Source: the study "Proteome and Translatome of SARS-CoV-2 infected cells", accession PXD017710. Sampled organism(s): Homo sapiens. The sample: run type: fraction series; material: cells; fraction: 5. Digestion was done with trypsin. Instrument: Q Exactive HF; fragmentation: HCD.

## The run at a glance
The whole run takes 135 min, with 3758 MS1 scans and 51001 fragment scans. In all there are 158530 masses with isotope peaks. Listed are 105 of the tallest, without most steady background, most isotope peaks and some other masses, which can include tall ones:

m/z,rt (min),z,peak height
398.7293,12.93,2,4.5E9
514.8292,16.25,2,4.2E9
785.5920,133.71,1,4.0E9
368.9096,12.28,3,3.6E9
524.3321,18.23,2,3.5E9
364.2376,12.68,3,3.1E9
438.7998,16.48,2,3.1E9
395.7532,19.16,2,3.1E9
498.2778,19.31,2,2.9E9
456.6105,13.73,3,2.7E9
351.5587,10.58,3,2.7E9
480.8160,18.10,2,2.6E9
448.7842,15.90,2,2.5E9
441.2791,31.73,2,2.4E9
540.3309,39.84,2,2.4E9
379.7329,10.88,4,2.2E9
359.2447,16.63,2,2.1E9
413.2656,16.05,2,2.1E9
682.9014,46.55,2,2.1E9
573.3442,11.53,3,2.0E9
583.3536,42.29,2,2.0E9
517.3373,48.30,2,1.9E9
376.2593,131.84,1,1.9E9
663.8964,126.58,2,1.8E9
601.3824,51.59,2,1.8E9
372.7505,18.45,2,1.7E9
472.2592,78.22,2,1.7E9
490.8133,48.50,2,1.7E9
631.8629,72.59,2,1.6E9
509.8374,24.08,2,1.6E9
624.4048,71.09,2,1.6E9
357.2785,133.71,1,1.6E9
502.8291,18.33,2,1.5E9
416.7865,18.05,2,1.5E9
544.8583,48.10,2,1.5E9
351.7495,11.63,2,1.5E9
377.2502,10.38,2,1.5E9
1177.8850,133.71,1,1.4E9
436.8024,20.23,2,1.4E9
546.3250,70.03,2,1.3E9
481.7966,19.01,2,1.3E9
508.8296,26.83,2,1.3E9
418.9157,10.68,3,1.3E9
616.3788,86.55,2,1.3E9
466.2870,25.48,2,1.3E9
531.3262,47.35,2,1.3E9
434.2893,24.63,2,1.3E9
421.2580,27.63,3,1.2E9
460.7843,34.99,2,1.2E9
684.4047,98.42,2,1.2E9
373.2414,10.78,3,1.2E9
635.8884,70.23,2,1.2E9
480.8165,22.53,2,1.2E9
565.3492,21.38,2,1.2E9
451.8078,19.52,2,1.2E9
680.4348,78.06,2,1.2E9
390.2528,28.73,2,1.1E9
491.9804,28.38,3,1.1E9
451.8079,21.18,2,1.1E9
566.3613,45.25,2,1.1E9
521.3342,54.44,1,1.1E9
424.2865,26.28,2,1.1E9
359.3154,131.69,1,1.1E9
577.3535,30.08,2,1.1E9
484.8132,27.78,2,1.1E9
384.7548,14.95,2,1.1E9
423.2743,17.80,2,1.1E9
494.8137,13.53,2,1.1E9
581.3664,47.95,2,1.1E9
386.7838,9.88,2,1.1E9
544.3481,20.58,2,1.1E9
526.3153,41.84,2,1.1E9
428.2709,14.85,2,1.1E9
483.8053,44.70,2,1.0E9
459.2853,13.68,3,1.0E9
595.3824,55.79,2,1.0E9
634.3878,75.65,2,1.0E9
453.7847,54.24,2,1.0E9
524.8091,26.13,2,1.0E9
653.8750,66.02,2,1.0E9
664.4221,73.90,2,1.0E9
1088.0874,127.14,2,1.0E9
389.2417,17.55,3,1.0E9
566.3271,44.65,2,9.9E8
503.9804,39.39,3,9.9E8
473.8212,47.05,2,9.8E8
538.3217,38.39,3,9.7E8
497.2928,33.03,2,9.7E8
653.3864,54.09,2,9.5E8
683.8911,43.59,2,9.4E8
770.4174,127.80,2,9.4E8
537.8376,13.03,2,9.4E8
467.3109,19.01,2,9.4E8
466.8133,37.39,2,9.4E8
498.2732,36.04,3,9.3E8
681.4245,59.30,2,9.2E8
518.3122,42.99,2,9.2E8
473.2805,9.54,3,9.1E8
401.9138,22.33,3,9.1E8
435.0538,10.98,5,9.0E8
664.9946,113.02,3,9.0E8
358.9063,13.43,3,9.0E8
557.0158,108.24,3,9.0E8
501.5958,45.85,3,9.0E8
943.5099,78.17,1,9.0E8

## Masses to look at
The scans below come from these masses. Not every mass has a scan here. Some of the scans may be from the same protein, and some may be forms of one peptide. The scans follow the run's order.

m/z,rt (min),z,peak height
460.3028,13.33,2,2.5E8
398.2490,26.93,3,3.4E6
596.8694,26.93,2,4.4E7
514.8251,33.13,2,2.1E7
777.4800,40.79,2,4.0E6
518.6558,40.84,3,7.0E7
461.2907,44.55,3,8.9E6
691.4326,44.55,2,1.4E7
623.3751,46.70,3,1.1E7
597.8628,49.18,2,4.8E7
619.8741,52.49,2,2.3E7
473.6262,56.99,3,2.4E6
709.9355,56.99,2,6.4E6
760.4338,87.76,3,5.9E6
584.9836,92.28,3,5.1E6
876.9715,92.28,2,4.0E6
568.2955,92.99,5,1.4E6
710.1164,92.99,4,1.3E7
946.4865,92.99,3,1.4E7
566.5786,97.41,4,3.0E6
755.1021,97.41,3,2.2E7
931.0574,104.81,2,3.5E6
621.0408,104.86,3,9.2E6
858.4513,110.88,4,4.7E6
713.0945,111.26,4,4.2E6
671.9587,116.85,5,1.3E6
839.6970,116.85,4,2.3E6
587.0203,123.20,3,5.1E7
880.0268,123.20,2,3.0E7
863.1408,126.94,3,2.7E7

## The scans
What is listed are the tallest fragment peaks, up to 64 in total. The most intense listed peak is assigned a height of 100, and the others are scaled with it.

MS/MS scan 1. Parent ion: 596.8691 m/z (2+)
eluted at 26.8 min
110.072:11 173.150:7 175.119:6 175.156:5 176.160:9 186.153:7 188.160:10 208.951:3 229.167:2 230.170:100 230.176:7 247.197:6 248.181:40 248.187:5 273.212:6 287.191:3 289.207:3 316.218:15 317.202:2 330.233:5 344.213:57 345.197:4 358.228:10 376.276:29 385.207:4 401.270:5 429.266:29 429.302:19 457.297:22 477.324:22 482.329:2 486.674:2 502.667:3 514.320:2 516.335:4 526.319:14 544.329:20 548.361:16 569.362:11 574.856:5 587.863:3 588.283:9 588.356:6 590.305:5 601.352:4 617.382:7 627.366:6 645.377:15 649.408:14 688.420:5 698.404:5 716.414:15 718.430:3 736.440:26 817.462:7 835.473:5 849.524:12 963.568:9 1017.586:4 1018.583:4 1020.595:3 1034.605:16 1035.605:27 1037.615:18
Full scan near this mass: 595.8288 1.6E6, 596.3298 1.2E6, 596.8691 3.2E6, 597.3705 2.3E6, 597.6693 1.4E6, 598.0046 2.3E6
Marked peaks:
mz,ion
376.276,y1
477.324,y2
548.361,y3
649.408,y4
736.440,y5
849.524,y6
344.213,b1
457.297,b2
544.329,b3
645.377,b4
716.414,b5
817.462,b6
718.430,y5-H2O
526.319,b3-H2O
627.366,b4-H2O
698.404,b5-H2O
316.218,a1
429.302,a2
516.335,a3
617.382,a4
688.420,a5
587.863,prec-H2O++
588.356,prec-NH3++
230.170,whole tag
Peptide: [+229.1629]-NLSTATK[+229.1629] - 99%

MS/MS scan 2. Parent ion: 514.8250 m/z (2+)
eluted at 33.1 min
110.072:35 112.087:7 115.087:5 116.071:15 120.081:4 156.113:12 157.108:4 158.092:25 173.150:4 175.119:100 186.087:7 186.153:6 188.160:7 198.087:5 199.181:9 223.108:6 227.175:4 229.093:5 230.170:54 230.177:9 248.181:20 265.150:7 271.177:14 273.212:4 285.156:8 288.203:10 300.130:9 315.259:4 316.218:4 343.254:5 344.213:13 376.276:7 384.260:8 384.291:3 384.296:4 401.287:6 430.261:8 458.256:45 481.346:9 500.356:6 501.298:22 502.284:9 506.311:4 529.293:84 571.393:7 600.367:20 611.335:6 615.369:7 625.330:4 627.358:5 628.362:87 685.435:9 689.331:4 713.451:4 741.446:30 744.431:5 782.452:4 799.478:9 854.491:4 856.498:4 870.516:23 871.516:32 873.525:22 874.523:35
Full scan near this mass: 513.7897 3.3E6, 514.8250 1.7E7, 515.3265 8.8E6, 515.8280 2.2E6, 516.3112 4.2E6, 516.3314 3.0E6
Marked peaks:
mz,ion
175.119,y1
288.203,y2
401.287,y3
500.356,y4
571.393,y5
685.435,y6
344.213,b1
458.256,b2
529.293,b3
628.362,b4
741.446,b5
157.108,y1-H2O
158.092,y1-NH3
271.177,y2-NH3
384.260,y3-NH3
611.335,b4-NH3
316.218,a1
430.261,a2
501.298,a3
600.367,a4
713.451,a5
506.311,prec-NH3++
186.087,int NA
199.181,int LL-CO
227.175,int LL
285.156,int NAV
112.087,imm(R-NH3)
230.170,whole tag
Peptide: [+229.1629]-NNAVLLR - 99%

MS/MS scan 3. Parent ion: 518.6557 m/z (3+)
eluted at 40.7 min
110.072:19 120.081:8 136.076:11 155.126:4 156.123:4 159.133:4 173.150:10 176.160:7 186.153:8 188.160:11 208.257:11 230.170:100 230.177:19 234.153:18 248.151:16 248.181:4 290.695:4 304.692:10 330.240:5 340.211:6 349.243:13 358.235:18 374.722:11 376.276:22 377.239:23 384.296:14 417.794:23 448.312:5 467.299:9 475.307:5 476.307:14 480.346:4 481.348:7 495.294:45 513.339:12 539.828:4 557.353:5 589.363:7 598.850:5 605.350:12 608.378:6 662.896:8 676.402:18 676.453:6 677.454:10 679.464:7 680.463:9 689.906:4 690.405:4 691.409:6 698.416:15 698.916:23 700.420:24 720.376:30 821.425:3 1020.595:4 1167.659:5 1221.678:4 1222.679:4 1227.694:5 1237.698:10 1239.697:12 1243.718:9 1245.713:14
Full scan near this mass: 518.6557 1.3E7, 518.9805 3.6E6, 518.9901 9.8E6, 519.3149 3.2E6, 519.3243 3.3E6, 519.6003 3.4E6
Marked peaks:
mz,ion
376.276,y1
417.794,y3++
475.307,y4++
539.828,y5++
589.363,y6++
377.239,b1
476.307,b2
605.350,b3
720.376,b4
821.425,b5
349.243,a1
448.312,a2
120.081,imm(F)
230.170,whole tag
Peptide: [+229.1629]-FVEDTK[+229.1629]K[+229.1629] - 99%

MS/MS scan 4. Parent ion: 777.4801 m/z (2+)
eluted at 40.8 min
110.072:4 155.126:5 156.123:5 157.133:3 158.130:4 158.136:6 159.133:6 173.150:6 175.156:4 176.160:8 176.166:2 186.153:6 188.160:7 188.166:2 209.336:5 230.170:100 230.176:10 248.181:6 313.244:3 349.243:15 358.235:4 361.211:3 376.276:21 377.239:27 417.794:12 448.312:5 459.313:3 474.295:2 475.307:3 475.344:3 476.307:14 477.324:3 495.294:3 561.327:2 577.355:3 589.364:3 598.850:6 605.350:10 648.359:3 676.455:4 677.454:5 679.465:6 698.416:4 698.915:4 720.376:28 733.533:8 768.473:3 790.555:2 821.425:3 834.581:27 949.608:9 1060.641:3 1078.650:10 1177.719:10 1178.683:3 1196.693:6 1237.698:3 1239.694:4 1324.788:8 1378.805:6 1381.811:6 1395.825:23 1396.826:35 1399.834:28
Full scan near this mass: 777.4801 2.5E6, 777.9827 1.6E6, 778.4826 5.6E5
Same neutral mass as scan 3, at another charge and at about the same time. Shared peaks include scan 3's b1, b2, b3, b4, b5, y1, y4++ and y6++.
Marked peaks:
mz,ion
376.276,y1
733.533,y2
834.581,y3
949.608,y4
475.307,y4++
1078.650,y5
1177.719,y6
589.364,y6++
377.239,b1
476.307,b2
605.350,b3
720.376,b4
821.425,b5
1178.683,b6
1060.641,y5-H2O
349.243,a1
448.312,a2
577.355,a3
768.473,prec-H2O++
230.170,whole tag
Peptide: [+229.1629]-FVEDTK[+229.1629]K[+229.1629] - 99%

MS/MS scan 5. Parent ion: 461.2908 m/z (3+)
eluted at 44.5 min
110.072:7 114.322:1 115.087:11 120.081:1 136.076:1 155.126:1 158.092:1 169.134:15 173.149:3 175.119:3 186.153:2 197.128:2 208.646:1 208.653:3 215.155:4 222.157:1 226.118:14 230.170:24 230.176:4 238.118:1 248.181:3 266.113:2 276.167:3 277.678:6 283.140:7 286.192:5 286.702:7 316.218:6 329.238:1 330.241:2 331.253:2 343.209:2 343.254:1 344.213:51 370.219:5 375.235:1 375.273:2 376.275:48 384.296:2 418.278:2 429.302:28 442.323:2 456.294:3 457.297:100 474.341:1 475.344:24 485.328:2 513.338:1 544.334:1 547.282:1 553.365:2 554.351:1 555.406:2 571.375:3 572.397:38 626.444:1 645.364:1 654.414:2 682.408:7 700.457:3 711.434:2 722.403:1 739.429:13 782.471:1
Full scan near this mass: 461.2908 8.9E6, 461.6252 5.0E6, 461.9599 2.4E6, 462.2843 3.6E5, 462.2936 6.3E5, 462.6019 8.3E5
Marked peaks:
mz,ion
376.275,y1
475.344,y2
572.397,y3
286.702,y3++
700.457,y5
344.213,b1
457.297,b2
554.351,b3
682.408,b4
739.429,b5
722.403,b5-NH3
316.218,a1
429.302,a2
654.414,a4
711.434,a5
169.134,int PV-CO
197.128,int PV
226.118,int PQ
283.140,int PQG
230.170,whole tag
Peptide: [+229.1629]-NIPQGAPVK[+229.1629] - 99%

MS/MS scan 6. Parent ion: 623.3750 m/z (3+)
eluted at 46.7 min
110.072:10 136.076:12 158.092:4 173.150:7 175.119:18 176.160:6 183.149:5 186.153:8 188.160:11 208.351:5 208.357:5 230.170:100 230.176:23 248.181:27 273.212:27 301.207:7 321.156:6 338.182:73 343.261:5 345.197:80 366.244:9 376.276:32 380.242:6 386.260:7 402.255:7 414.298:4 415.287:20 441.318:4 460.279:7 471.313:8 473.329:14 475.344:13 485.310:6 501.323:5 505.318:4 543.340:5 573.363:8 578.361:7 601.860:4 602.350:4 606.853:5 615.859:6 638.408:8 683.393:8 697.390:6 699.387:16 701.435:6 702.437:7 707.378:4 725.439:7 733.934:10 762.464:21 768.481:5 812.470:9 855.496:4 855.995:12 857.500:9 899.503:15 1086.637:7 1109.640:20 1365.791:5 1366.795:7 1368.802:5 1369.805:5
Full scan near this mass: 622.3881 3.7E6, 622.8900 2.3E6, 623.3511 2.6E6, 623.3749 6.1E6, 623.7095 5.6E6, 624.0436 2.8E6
Marked peaks:
mz,ion
376.276,y1
475.344,y2
638.408,y3
725.439,y4
812.470,y5
899.503,y6
1109.640,y8
762.464,y10++
345.197,b1
380.242,b3++
485.310,b5++
615.859,b8++
697.390,b9++
606.853,b8-H2O++
136.076,imm(Y)
230.170,whole tag
Peptide: [+229.1629]-N[+0.9840]GK[+229.1629]PISSSYVK[+229.1629] - 99%

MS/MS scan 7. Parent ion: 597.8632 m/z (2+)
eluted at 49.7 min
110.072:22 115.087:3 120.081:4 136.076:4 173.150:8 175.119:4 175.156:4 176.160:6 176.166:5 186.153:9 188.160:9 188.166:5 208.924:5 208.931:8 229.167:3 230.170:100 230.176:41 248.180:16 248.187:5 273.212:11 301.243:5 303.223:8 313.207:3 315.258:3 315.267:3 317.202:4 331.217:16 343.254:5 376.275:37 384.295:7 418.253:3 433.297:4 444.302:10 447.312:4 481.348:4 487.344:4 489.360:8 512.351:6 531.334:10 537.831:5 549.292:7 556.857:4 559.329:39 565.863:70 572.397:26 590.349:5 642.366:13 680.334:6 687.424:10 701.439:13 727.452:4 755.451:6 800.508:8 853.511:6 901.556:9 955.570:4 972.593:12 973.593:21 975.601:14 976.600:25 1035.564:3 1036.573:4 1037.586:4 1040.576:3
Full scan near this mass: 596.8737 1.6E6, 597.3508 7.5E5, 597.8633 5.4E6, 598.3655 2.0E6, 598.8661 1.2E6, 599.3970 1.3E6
Marked peaks: none made
Peptide: unidentified

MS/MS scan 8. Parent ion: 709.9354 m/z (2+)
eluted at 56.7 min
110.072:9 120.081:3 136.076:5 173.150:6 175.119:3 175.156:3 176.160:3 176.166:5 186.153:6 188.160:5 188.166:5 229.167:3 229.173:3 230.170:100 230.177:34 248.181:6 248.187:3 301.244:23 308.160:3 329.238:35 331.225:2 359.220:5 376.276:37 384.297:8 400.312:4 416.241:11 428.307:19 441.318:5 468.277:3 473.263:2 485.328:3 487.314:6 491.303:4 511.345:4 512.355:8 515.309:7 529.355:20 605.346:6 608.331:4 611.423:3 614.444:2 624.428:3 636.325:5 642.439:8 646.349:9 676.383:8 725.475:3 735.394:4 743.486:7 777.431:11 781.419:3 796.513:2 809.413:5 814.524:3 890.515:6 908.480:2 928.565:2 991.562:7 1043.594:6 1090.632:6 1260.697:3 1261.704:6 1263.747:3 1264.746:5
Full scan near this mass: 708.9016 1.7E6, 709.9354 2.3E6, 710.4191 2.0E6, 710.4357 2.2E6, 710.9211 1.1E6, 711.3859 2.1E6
Marked peaks:
mz,ion
376.276,y1
491.303,y2
605.346,y3
676.383,y4
777.431,y5
890.515,y6
991.562,y7
1090.632,y8
329.238,b1
428.307,b2
529.355,b3
642.439,b4
743.486,b5
814.524,b6
928.565,b7
1043.594,b8
511.345,b3-H2O
624.428,b4-H2O
725.475,b5-H2O
796.513,b6-H2O
301.244,a1
400.312,a2
614.444,a4
230.170,whole tag
Peptide: [+229.1629]-VVTLTANDK[+229.1629] - 99%

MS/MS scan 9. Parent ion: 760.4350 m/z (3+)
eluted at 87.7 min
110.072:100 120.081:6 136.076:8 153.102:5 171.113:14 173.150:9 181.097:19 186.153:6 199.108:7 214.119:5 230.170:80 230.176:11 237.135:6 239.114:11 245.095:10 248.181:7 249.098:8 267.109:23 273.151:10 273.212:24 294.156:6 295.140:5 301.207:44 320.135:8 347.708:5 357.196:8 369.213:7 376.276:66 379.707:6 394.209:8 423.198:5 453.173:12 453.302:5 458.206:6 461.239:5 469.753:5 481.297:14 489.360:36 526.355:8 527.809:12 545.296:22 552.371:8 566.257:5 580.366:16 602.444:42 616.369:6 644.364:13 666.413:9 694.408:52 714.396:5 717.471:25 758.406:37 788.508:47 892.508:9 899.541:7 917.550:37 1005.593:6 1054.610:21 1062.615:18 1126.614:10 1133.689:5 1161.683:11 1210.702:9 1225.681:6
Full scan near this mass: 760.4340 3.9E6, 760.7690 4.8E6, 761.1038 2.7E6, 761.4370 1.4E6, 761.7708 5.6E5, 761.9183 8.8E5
Marked peaks:
mz,ion
376.276,y1
489.360,y2
602.444,y3
717.471,y4
788.508,y5
917.550,y6
1054.610,y7
527.809,y7++
1210.702,y9
301.207,b1
545.296,b3
644.364,b4
758.406,b5
1126.614,b9
1225.681,b10
899.541,y6-H2O
481.297,b3-CH4SO
580.366,b4-CH4SO
694.408,b5-CH4SO
892.508,b7-CH4SO
1005.593,b8-CH4SO
1062.615,b9-CH4SO
1161.683,b10-CH4SO
273.212,a1
616.369,a4
171.113,int LG
181.097,int PT-H2O
199.108,int PT
214.119,int VN
237.135,int VH
239.114,int HE-CO
245.095,int PM[+15.9949]
249.098,int HE-H2O
267.109,int HE
294.156,int GVH
369.213,int PTLG
423.198,int GVHE
453.173,int HEAD
458.206,int PM[+15.9949]VN
110.072,imm(H)
230.170,whole tag
Peptide: [+229.1629]-APM[+15.9949]VNPTLGVHEADLLK[+229.1629] - 99%

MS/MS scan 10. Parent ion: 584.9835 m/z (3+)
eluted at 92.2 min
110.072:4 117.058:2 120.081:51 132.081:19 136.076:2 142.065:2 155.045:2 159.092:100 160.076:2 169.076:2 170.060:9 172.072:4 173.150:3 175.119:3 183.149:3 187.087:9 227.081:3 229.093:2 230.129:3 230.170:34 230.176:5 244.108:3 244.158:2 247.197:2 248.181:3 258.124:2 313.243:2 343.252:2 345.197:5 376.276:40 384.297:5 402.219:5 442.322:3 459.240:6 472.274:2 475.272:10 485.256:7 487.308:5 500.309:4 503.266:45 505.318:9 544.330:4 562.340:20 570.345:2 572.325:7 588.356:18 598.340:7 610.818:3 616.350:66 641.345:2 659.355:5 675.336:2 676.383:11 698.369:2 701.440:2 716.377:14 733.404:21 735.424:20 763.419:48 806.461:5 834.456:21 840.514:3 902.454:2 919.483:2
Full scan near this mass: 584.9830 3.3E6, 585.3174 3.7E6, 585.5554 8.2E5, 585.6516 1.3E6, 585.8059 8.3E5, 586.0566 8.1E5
Marked peaks:
mz,ion
376.276,y1
505.318,y2
562.340,y3
676.383,y4
733.404,y5
919.483,y6
345.197,b1
402.219,b2
503.266,b3
616.350,b4
763.419,b5
834.456,b6
487.308,y2-H2O
244.158,y2-H2O++
544.330,y3-H2O
659.355,y4-NH3
716.377,y5-NH3
902.454,y6-NH3
485.256,b3-H2O
598.340,b4-H2O
475.272,a3
588.356,a4
735.424,a5
806.461,a6
172.072,int GN
229.093,int GNG
230.129,int AW-CO
244.108,int WG
258.124,int AW
120.081,imm(F)
159.092,imm(W)
230.170,whole tag
Peptide: [+229.1629]-DGTLFAWGNGEK[+229.1629] - 99%

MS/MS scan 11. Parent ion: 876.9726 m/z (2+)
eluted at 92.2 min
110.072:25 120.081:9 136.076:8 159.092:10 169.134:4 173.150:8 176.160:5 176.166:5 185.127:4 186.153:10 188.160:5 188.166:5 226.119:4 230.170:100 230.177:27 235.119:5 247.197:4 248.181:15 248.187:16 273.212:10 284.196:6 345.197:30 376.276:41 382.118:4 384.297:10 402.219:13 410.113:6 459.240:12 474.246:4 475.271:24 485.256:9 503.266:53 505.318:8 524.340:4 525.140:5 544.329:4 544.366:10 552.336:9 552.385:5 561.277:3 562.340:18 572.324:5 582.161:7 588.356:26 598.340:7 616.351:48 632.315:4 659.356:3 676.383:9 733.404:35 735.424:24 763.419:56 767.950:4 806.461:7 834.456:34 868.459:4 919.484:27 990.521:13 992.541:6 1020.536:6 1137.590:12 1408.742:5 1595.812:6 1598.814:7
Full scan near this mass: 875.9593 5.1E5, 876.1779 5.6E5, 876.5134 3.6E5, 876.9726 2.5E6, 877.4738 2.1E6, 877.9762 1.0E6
Same neutral mass as scan 10, at another charge and at about the same time. Shared peaks include that scan's b5, b6, y1, y2, y3, y4, y5 and y6.
Marked peaks:
mz,ion
376.276,y1
505.318,y2
562.340,y3
676.383,y4
733.404,y5
919.484,y6
990.521,y7
1137.590,y8
1408.742,y11
345.197,b1
402.219,b2
503.266,b3
616.351,b4
763.419,b5
834.456,b6
1020.536,b7
544.329,y3-H2O
659.356,y4-NH3
485.256,b3-H2O
598.340,b4-H2O
475.271,a3
588.356,a4
735.424,a5
806.461,a6
992.541,a7
868.459,prec-NH3++
120.081,imm(F)
159.092,imm(W)
230.170,whole tag
Peptide: [+229.1629]-DGTLFAWGNGEK[+229.1629] - 99%

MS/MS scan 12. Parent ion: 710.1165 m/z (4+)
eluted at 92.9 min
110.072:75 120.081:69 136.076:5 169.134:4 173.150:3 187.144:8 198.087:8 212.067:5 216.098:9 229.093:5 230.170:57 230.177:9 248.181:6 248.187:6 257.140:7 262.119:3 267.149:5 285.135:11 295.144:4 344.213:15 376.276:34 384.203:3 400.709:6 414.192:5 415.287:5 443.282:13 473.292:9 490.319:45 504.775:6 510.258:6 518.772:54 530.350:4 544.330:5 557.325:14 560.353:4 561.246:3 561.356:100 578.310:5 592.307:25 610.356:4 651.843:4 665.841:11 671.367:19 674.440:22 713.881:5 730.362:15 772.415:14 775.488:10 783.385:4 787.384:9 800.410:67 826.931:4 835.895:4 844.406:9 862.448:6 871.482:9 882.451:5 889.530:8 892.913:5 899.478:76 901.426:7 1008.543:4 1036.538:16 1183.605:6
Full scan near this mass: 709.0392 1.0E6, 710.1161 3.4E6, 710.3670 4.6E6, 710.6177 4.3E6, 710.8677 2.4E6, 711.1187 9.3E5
Marked peaks:
mz,ion
376.276,y1
490.319,y2
561.356,y3
674.440,y4
775.488,y5
889.530,y6
344.213,b1
443.282,b2
557.325,b3
671.367,b4
800.410,b5
899.478,b6
1036.538,b7
518.772,b7++
1183.605,b8
592.307,b8++
665.841,b9++
730.362,b10++
787.384,b11++
844.406,b12++
901.426,b13++
473.292,y2-NH3
544.330,y3-NH3
783.385,b5-NH3
882.451,b6-NH3
510.258,b7-NH3++
835.895,b12-NH3++
892.913,b13-NH3++
415.287,a2
772.415,a5
871.482,a6
1008.543,a7
198.087,int NT-H2O
216.098,int NT
229.093,int NN
257.140,int HF-CO
262.119,int NF
267.149,int FF-CO
285.135,int HF
295.144,int FF
384.203,int VHF
561.246,int HFFE
110.072,imm(H)
120.081,imm(F)
230.170,whole tag
Peptide: [+229.1629]-NVNNEVHFFENNNFNTIANK[+229.1629] - 99%

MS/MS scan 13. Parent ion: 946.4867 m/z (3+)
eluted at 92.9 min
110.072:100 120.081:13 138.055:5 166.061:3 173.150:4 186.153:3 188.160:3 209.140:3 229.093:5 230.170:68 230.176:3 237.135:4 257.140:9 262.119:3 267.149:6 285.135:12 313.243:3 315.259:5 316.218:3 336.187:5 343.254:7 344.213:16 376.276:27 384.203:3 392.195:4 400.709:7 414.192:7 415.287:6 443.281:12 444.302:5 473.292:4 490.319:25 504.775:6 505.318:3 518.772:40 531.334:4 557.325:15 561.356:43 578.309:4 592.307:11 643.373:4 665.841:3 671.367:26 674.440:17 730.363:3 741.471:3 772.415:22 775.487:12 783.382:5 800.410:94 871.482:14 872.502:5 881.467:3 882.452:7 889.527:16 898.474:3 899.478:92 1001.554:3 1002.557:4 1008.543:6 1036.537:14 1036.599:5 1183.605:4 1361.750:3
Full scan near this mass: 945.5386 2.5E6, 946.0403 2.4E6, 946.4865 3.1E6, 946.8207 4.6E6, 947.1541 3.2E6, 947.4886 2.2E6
Same neutral mass as scan 12, at another charge and at about the same time. Recurring here: scan 12's b9++, b10++, y1, y2, y3, y4, y5 and y6.
Marked peaks:
mz,ion
376.276,y1
490.319,y2
561.356,y3
674.440,y4
775.487,y5
889.527,y6
1036.599,y7
344.213,b1
443.281,b2
557.325,b3
671.367,b4
800.410,b5
899.478,b6
1036.537,b7
518.772,b7++
1183.605,b8
592.307,b8++
665.841,b9++
730.363,b10++
473.292,y2-NH3
872.502,y6-NH3
783.382,b5-NH3
881.467,b6-H2O
882.452,b6-NH3
316.218,a1
415.287,a2
643.373,a4
772.415,a5
871.482,a6
1008.543,a7
209.140,int VH-CO
229.093,int NN
237.135,int VH
257.140,int HF-CO
262.119,int NF
285.135,int HF
384.203,int VHF
110.072,imm(H)
120.081,imm(F)
230.170,whole tag
Peptide: [+229.1629]-NVNNEVHFFENNNFNTIANK[+229.1629] - 99%

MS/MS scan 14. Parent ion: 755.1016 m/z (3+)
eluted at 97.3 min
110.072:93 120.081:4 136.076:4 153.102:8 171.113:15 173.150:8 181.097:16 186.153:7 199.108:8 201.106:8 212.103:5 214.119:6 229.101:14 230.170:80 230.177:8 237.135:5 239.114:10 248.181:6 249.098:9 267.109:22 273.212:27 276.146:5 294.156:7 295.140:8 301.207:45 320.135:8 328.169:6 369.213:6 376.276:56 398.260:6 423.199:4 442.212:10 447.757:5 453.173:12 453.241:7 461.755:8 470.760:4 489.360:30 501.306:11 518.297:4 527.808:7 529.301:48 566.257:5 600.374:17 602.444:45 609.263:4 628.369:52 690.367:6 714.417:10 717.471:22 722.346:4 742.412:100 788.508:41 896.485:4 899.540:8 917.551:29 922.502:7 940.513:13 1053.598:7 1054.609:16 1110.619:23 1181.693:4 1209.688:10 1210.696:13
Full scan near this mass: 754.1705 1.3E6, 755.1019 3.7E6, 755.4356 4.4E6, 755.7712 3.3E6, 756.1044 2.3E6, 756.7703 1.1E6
Relative to scan 9, this peptide measures about 16.00 Da lighter. The peaks in common include scan 9's y2, y3, y4, y5, y6, y7, y7++ and y9. Moved by the same mass: that scan's b3 to 529.301, b4 to 628.369, b5 to 742.412, b9 to 1110.619, b10 to 1209.688.
Marked peaks:
mz,ion
376.276,y1
489.360,y2
602.444,y3
717.471,y4
788.508,y5
917.551,y6
1054.609,y7
527.808,y7++
1210.696,y9
301.207,b1
398.260,b2
529.301,b3
628.369,b4
742.412,b5
940.513,b7
1053.598,b8
1110.619,b9
1209.688,b10
899.540,y6-H2O
922.502,b7-H2O
273.212,a1
501.306,a3
600.374,a4
714.417,a5
1181.693,a10
171.113,int LG
181.097,int PT-H2O
199.108,int PT
201.106,int PM-CO
212.103,int NP
214.119,int VN
229.101,int PM
237.135,int VH
239.114,int HE-CO
249.098,int HE-H2O
267.109,int HE
294.156,int GVH
328.169,int PMV
369.213,int PTLG
423.199,int GVHE
442.212,int PMVN
453.173,int HEAD
110.072,imm(H)
230.170,whole tag
Peptide: [+229.1629]-APMVNPTLGVHEADLLK[+229.1629] - 99%

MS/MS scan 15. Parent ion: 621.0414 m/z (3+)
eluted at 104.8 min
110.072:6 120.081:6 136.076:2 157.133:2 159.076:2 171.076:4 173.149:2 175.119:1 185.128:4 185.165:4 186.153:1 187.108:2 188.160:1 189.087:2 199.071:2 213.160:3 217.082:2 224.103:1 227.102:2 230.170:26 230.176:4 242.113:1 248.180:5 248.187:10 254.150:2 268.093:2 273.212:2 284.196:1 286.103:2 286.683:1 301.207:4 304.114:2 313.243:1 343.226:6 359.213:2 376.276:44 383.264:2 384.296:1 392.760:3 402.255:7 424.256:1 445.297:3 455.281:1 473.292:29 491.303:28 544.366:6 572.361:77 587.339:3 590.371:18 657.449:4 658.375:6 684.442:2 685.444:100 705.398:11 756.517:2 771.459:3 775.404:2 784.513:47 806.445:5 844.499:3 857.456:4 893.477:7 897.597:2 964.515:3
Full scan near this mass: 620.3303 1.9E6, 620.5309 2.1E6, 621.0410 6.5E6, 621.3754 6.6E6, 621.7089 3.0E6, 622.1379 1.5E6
Marked peaks:
mz,ion
376.276,y1
491.303,y2
590.371,y3
705.398,y4
806.445,y5
893.477,y6
964.515,y7
301.207,b1
402.255,b2
473.292,b3
572.361,b4
685.444,b5
784.513,b6
897.597,b7
286.683,y3-H2O++
455.281,b3-H2O
273.212,a1
445.297,a3
544.366,a4
657.449,a5
756.517,a6
157.133,int IA-CO
159.076,int AS
171.076,int ST-H2O
185.128,int IA
185.165,int VL-CO
189.087,int ST
199.071,int TD-H2O
213.160,int VL
217.082,int TD
284.196,int AVL
286.103,int STD-H2O
304.114,int STD
383.264,int AVLV
230.170,whole tag
Peptide: [+229.1629]-ATAVLVIASTDVDK[+229.1629] - 99%

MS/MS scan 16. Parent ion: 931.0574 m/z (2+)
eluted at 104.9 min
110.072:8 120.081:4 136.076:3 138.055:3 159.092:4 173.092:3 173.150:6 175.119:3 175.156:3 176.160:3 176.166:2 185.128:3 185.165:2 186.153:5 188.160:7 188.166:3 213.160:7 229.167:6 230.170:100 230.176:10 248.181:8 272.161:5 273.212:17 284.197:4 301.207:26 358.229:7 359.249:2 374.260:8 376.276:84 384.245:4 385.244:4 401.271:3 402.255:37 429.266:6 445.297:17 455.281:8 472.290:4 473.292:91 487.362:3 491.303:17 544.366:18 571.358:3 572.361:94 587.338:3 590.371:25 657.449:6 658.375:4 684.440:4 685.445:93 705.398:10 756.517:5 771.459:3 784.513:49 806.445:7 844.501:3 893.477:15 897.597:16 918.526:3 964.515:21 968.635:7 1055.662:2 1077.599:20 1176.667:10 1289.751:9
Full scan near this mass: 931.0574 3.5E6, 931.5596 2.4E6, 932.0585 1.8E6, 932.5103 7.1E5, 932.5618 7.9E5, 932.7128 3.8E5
Same neutral mass as scan 15, at another charge and at about the same time. Recurring here: that scan's b7, y1, y2, y3, y4, y5, y6 and y7.
Marked peaks:
mz,ion
376.276,y1
491.303,y2
590.371,y3
705.398,y4
806.445,y5
893.477,y6
964.515,y7
1077.599,y8
1176.667,y9
1289.751,y10
301.207,b1
402.255,b2
473.292,b3
572.361,b4
685.445,b5
784.513,b6
897.597,b7
968.635,b8
1055.662,b9
359.249,y1-NH3
384.245,b2-H2O
455.281,b3-H2O
273.212,a1
374.260,a2
445.297,a3
544.366,a4
657.449,a5
756.517,a6
173.092,int TA
185.128,int IA
185.165,int VL-CO
213.160,int VL
272.161,int TAV
284.197,int AVL
385.244,int TAVL
230.170,whole tag
Peptide: [+229.1629]-ATAVLVIASTDVDK[+229.1629] - 99%

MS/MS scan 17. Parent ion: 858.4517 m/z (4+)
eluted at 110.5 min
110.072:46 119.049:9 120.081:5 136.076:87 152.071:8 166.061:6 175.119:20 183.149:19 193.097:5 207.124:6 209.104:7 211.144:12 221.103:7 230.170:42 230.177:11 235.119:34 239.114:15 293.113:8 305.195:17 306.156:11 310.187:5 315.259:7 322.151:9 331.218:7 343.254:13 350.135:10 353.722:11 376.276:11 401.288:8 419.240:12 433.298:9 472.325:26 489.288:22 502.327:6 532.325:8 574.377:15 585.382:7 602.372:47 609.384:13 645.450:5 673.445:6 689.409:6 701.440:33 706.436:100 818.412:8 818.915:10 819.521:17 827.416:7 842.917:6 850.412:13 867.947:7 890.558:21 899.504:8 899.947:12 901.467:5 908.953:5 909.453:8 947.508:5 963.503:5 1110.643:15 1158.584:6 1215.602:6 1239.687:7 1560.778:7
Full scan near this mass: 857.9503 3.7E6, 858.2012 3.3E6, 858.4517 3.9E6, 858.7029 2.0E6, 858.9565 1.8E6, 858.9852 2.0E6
Marked peaks: none made
Peptide: not identified

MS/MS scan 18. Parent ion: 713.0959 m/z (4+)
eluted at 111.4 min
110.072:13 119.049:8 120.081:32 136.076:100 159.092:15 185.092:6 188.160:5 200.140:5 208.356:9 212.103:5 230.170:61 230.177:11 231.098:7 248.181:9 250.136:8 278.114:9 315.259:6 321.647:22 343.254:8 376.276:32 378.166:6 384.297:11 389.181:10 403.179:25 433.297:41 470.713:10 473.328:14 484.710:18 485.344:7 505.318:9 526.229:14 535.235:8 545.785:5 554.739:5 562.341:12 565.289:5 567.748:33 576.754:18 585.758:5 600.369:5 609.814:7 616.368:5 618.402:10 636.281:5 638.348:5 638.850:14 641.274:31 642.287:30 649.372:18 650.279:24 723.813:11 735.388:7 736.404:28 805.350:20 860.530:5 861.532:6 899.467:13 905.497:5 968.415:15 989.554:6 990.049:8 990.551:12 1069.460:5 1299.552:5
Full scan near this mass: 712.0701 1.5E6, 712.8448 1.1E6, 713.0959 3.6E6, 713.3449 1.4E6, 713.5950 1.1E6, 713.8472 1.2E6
Marked peaks:
mz,ion
376.276,y1
433.297,y2
562.341,y3
649.372,y4
736.404,y5
899.467,y6
642.287,b3
321.647,b3++
805.350,b4
403.179,b4++
968.415,b5
484.710,b5++
1069.460,b6
535.235,b6++
585.758,b7++
1299.552,b8
650.279,b8++
723.813,b9++
526.229,b6-H2O++
576.754,b7-H2O++
641.274,b8-H2O++
231.098,int TE
278.114,int YN
378.166,int TEF
110.072,imm(H)
120.081,imm(F)
136.076,imm(Y)
230.170,whole tag
Peptide: [+229.1629]-C[+57.0215]HDYYTTEFLYNLYSSEGK[+229.1629] with an M+1 precursor - 99%

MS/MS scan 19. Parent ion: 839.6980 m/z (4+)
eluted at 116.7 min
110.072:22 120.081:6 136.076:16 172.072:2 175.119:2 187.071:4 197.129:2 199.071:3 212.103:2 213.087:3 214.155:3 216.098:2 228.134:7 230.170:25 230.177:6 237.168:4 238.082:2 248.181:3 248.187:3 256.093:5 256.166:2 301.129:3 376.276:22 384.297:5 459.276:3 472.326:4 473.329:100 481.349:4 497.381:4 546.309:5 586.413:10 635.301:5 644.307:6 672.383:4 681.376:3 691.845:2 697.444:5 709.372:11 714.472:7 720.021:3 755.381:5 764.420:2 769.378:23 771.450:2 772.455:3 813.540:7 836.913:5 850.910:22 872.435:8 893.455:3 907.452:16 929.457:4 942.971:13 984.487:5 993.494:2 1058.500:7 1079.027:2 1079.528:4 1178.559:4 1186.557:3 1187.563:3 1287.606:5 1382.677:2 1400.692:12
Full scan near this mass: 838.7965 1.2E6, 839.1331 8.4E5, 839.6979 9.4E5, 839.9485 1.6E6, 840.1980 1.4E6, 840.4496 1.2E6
Marked peaks:
mz,ion
376.276,y1
473.329,y2
237.168,y2++
586.413,y3
714.472,y4
813.540,y5
459.276,b3
546.309,b4
709.372,b5
872.435,b6
929.457,b7
1058.500,b8
1186.557,b9
1287.606,b10
1400.692,b11
769.378,b12++
850.910,b13++
907.452,b14++
942.971,b15++
993.494,b16++
1079.027,b18++
697.444,y4-NH3
1382.677,b11-H2O
984.487,b16-H2O++
1178.559,b20-NH3++
681.376,a5
172.072,int NG
187.071,int GE
216.098,int TN
228.134,int VQ
301.129,int HY
110.072,imm(H)
136.076,imm(Y)
230.170,whole tag
1079.528,b18++ isotope
1187.563,b9 isotope
Peptide: [+229.1629]-TGASYYGEQTLHYIATNGESAVVQLPK[+229.1629] - 99%

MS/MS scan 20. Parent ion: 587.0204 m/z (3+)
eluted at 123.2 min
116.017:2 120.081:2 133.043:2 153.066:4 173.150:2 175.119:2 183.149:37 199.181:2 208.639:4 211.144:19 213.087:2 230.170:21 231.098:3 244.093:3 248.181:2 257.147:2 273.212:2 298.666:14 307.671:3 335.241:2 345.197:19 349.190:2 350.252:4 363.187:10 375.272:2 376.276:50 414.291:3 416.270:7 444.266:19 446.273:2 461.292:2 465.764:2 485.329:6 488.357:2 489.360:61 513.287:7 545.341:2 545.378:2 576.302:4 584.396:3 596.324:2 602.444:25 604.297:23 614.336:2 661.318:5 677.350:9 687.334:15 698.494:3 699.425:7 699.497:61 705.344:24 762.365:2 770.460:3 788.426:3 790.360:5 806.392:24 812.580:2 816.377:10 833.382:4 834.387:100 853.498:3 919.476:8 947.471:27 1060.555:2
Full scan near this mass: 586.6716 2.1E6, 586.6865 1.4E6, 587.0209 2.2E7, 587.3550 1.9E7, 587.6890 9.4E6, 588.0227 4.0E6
Marked peaks:
mz,ion
376.276,y1
489.360,y2
602.444,y3
699.497,y4
350.252,y4++
812.580,y5
345.197,b1
444.266,b2
604.297,b3
705.344,b4
834.387,b5
947.471,b6
1060.555,b7
687.334,b4-H2O
816.377,b5-H2O
416.270,a2
576.302,a3
677.350,a4
806.392,a5
919.476,a6
183.149,int LP-CO
211.144,int LP
213.087,int TE-H2O
231.098,int TE
133.043,imm(C(cam))
230.170,whole tag
Peptide: [+229.1629]-DVC[+57.0215]TELLPLIK[+229.1629] - 99%

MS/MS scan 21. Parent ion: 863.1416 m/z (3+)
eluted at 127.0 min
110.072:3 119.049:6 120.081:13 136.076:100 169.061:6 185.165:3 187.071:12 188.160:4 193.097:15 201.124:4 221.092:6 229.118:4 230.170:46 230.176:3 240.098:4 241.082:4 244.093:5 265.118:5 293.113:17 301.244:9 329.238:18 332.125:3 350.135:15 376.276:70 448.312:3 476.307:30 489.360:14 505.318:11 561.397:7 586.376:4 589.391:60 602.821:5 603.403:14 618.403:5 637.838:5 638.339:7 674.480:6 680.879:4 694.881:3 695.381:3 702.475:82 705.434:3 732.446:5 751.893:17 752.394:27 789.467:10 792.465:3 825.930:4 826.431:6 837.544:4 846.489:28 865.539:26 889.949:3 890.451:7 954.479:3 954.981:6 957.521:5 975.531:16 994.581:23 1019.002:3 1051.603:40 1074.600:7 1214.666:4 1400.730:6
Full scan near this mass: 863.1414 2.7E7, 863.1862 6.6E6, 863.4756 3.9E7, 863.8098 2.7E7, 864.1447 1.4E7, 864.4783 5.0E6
Marked peaks:
mz,ion
376.276,y1
489.360,y2
603.403,y3
732.446,y4
789.467,y5
846.489,y6
975.531,y7
1074.600,y8
329.238,b1
476.307,b2
589.391,b3
702.475,b4
865.539,b5
994.581,b6
1051.603,b7
1214.666,b8
1400.730,b10
586.376,y3-NH3
957.521,y7-H2O
301.244,a1
448.312,a2
561.397,a3
674.480,a4
837.544,a5
169.061,int EG-H2O
187.071,int EG
193.097,int GY-CO
201.124,int VE-CO
221.092,int GY
229.118,int VE
244.093,int EN
265.118,int YE-CO
293.113,int YE
332.125,int YEG-H2O
350.135,int YEG
120.081,imm(F)
136.076,imm(Y)
230.170,whole tag
Peptide: [+229.1629]-VFLIYEGYEGLVEGGENIK[+229.1629] - 99%

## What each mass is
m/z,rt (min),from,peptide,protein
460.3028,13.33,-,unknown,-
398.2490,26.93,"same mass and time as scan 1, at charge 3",[+229.1629]-NLSTATK[+229.1629],VBP1
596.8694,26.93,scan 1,[+229.1629]-NLSTATK[+229.1629],VBP1
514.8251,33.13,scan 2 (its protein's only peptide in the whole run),[+229.1629]-NNAVLLR,ECI2 (rests on one peptide)
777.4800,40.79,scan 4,[+229.1629]-FVEDTK[+229.1629]K[+229.1629],CBR1
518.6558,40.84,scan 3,[+229.1629]-FVEDTK[+229.1629]K[+229.1629],CBR1
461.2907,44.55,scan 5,[+229.1629]-NIPQGAPVK[+229.1629],NNT
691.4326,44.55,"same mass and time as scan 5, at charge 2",[+229.1629]-NIPQGAPVK[+229.1629],NNT
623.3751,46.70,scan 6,[+229.1629]-N[+0.9840]GK[+229.1629]PISSSYVK[+229.1629],PFKL
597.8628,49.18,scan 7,unknown,-
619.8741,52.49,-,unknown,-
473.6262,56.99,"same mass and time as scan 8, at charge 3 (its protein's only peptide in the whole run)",[+229.1629]-VVTLTANDK[+229.1629],TM7SF3 (rests on one peptide)
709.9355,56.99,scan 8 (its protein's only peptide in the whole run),[+229.1629]-VVTLTANDK[+229.1629],TM7SF3 (rests on one peptide)
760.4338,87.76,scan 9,[+229.1629]-APM[+15.9949]VNPTLGVHEADLLK[+229.1629],NNT
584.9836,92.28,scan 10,[+229.1629]-DGTLFAWGNGEK[+229.1629],EIF2A
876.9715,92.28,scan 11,[+229.1629]-DGTLFAWGNGEK[+229.1629],EIF2A
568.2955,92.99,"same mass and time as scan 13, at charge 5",[+229.1629]-NVNNEVHFFENNNFNTIANK[+229.1629],EIF2A
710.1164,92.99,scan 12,[+229.1629]-NVNNEVHFFENNNFNTIANK[+229.1629],EIF2A
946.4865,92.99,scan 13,[+229.1629]-NVNNEVHFFENNNFNTIANK[+229.1629],EIF2A
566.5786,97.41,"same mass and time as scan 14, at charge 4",[+229.1629]-APMVNPTLGVHEADLLK[+229.1629],NNT
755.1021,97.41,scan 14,[+229.1629]-APMVNPTLGVHEADLLK[+229.1629],NNT
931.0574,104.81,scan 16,[+229.1629]-ATAVLVIASTDVDK[+229.1629],EIF2A
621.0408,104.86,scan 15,[+229.1629]-ATAVLVIASTDVDK[+229.1629],EIF2A
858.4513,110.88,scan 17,unknown,-
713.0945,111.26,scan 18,[+229.1629]-C[+57.0215]HDYYTTEFLYNLYSSEGK[+229.1629] with an M+1 precursor,PFKL
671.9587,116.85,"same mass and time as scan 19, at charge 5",[+229.1629]-TGASYYGEQTLHYIATNGESAVVQLPK[+229.1629],EIF2A
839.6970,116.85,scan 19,[+229.1629]-TGASYYGEQTLHYIATNGESAVVQLPK[+229.1629],EIF2A
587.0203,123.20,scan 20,[+229.1629]-DVC[+57.0215]TELLPLIK[+229.1629],CBR1
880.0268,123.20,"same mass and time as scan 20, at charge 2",[+229.1629]-DVC[+57.0215]TELLPLIK[+229.1629],CBR1
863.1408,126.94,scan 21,[+229.1629]-VFLIYEGYEGLVEGGENIK[+229.1629],PFKL

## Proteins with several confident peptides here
- Scans 3, 4 and 20: 2 peptides of Carbonyl reductase [NADPH] 1 (CBR1, P16152). These scans cover residues 120-130 and 175-181 of its 277 residues.
- Scans 5, 9 and 14: 2 peptides of NAD(P) transhydrogenase, mitochondrial (NNT, Q13423). These scans cover residues 130-146 and 443-451 of its 1086 residues.
- Scans 6, 18 and 21: 3 peptides of ATP-dependent 6-phosphofructokinase, liver type (PFKL, P17858). These scans cover residues 48-66, 270-280 and 630-648 of its 780 residues.
- Scans 10, 11, 12, 13, 15, 16 and 19: 4 peptides of Eukaryotic translation initiation factor 2A (EIF2A, Q9BY44). These scans cover residues 47-58, 145-164 and 232-272 of its 585 residues.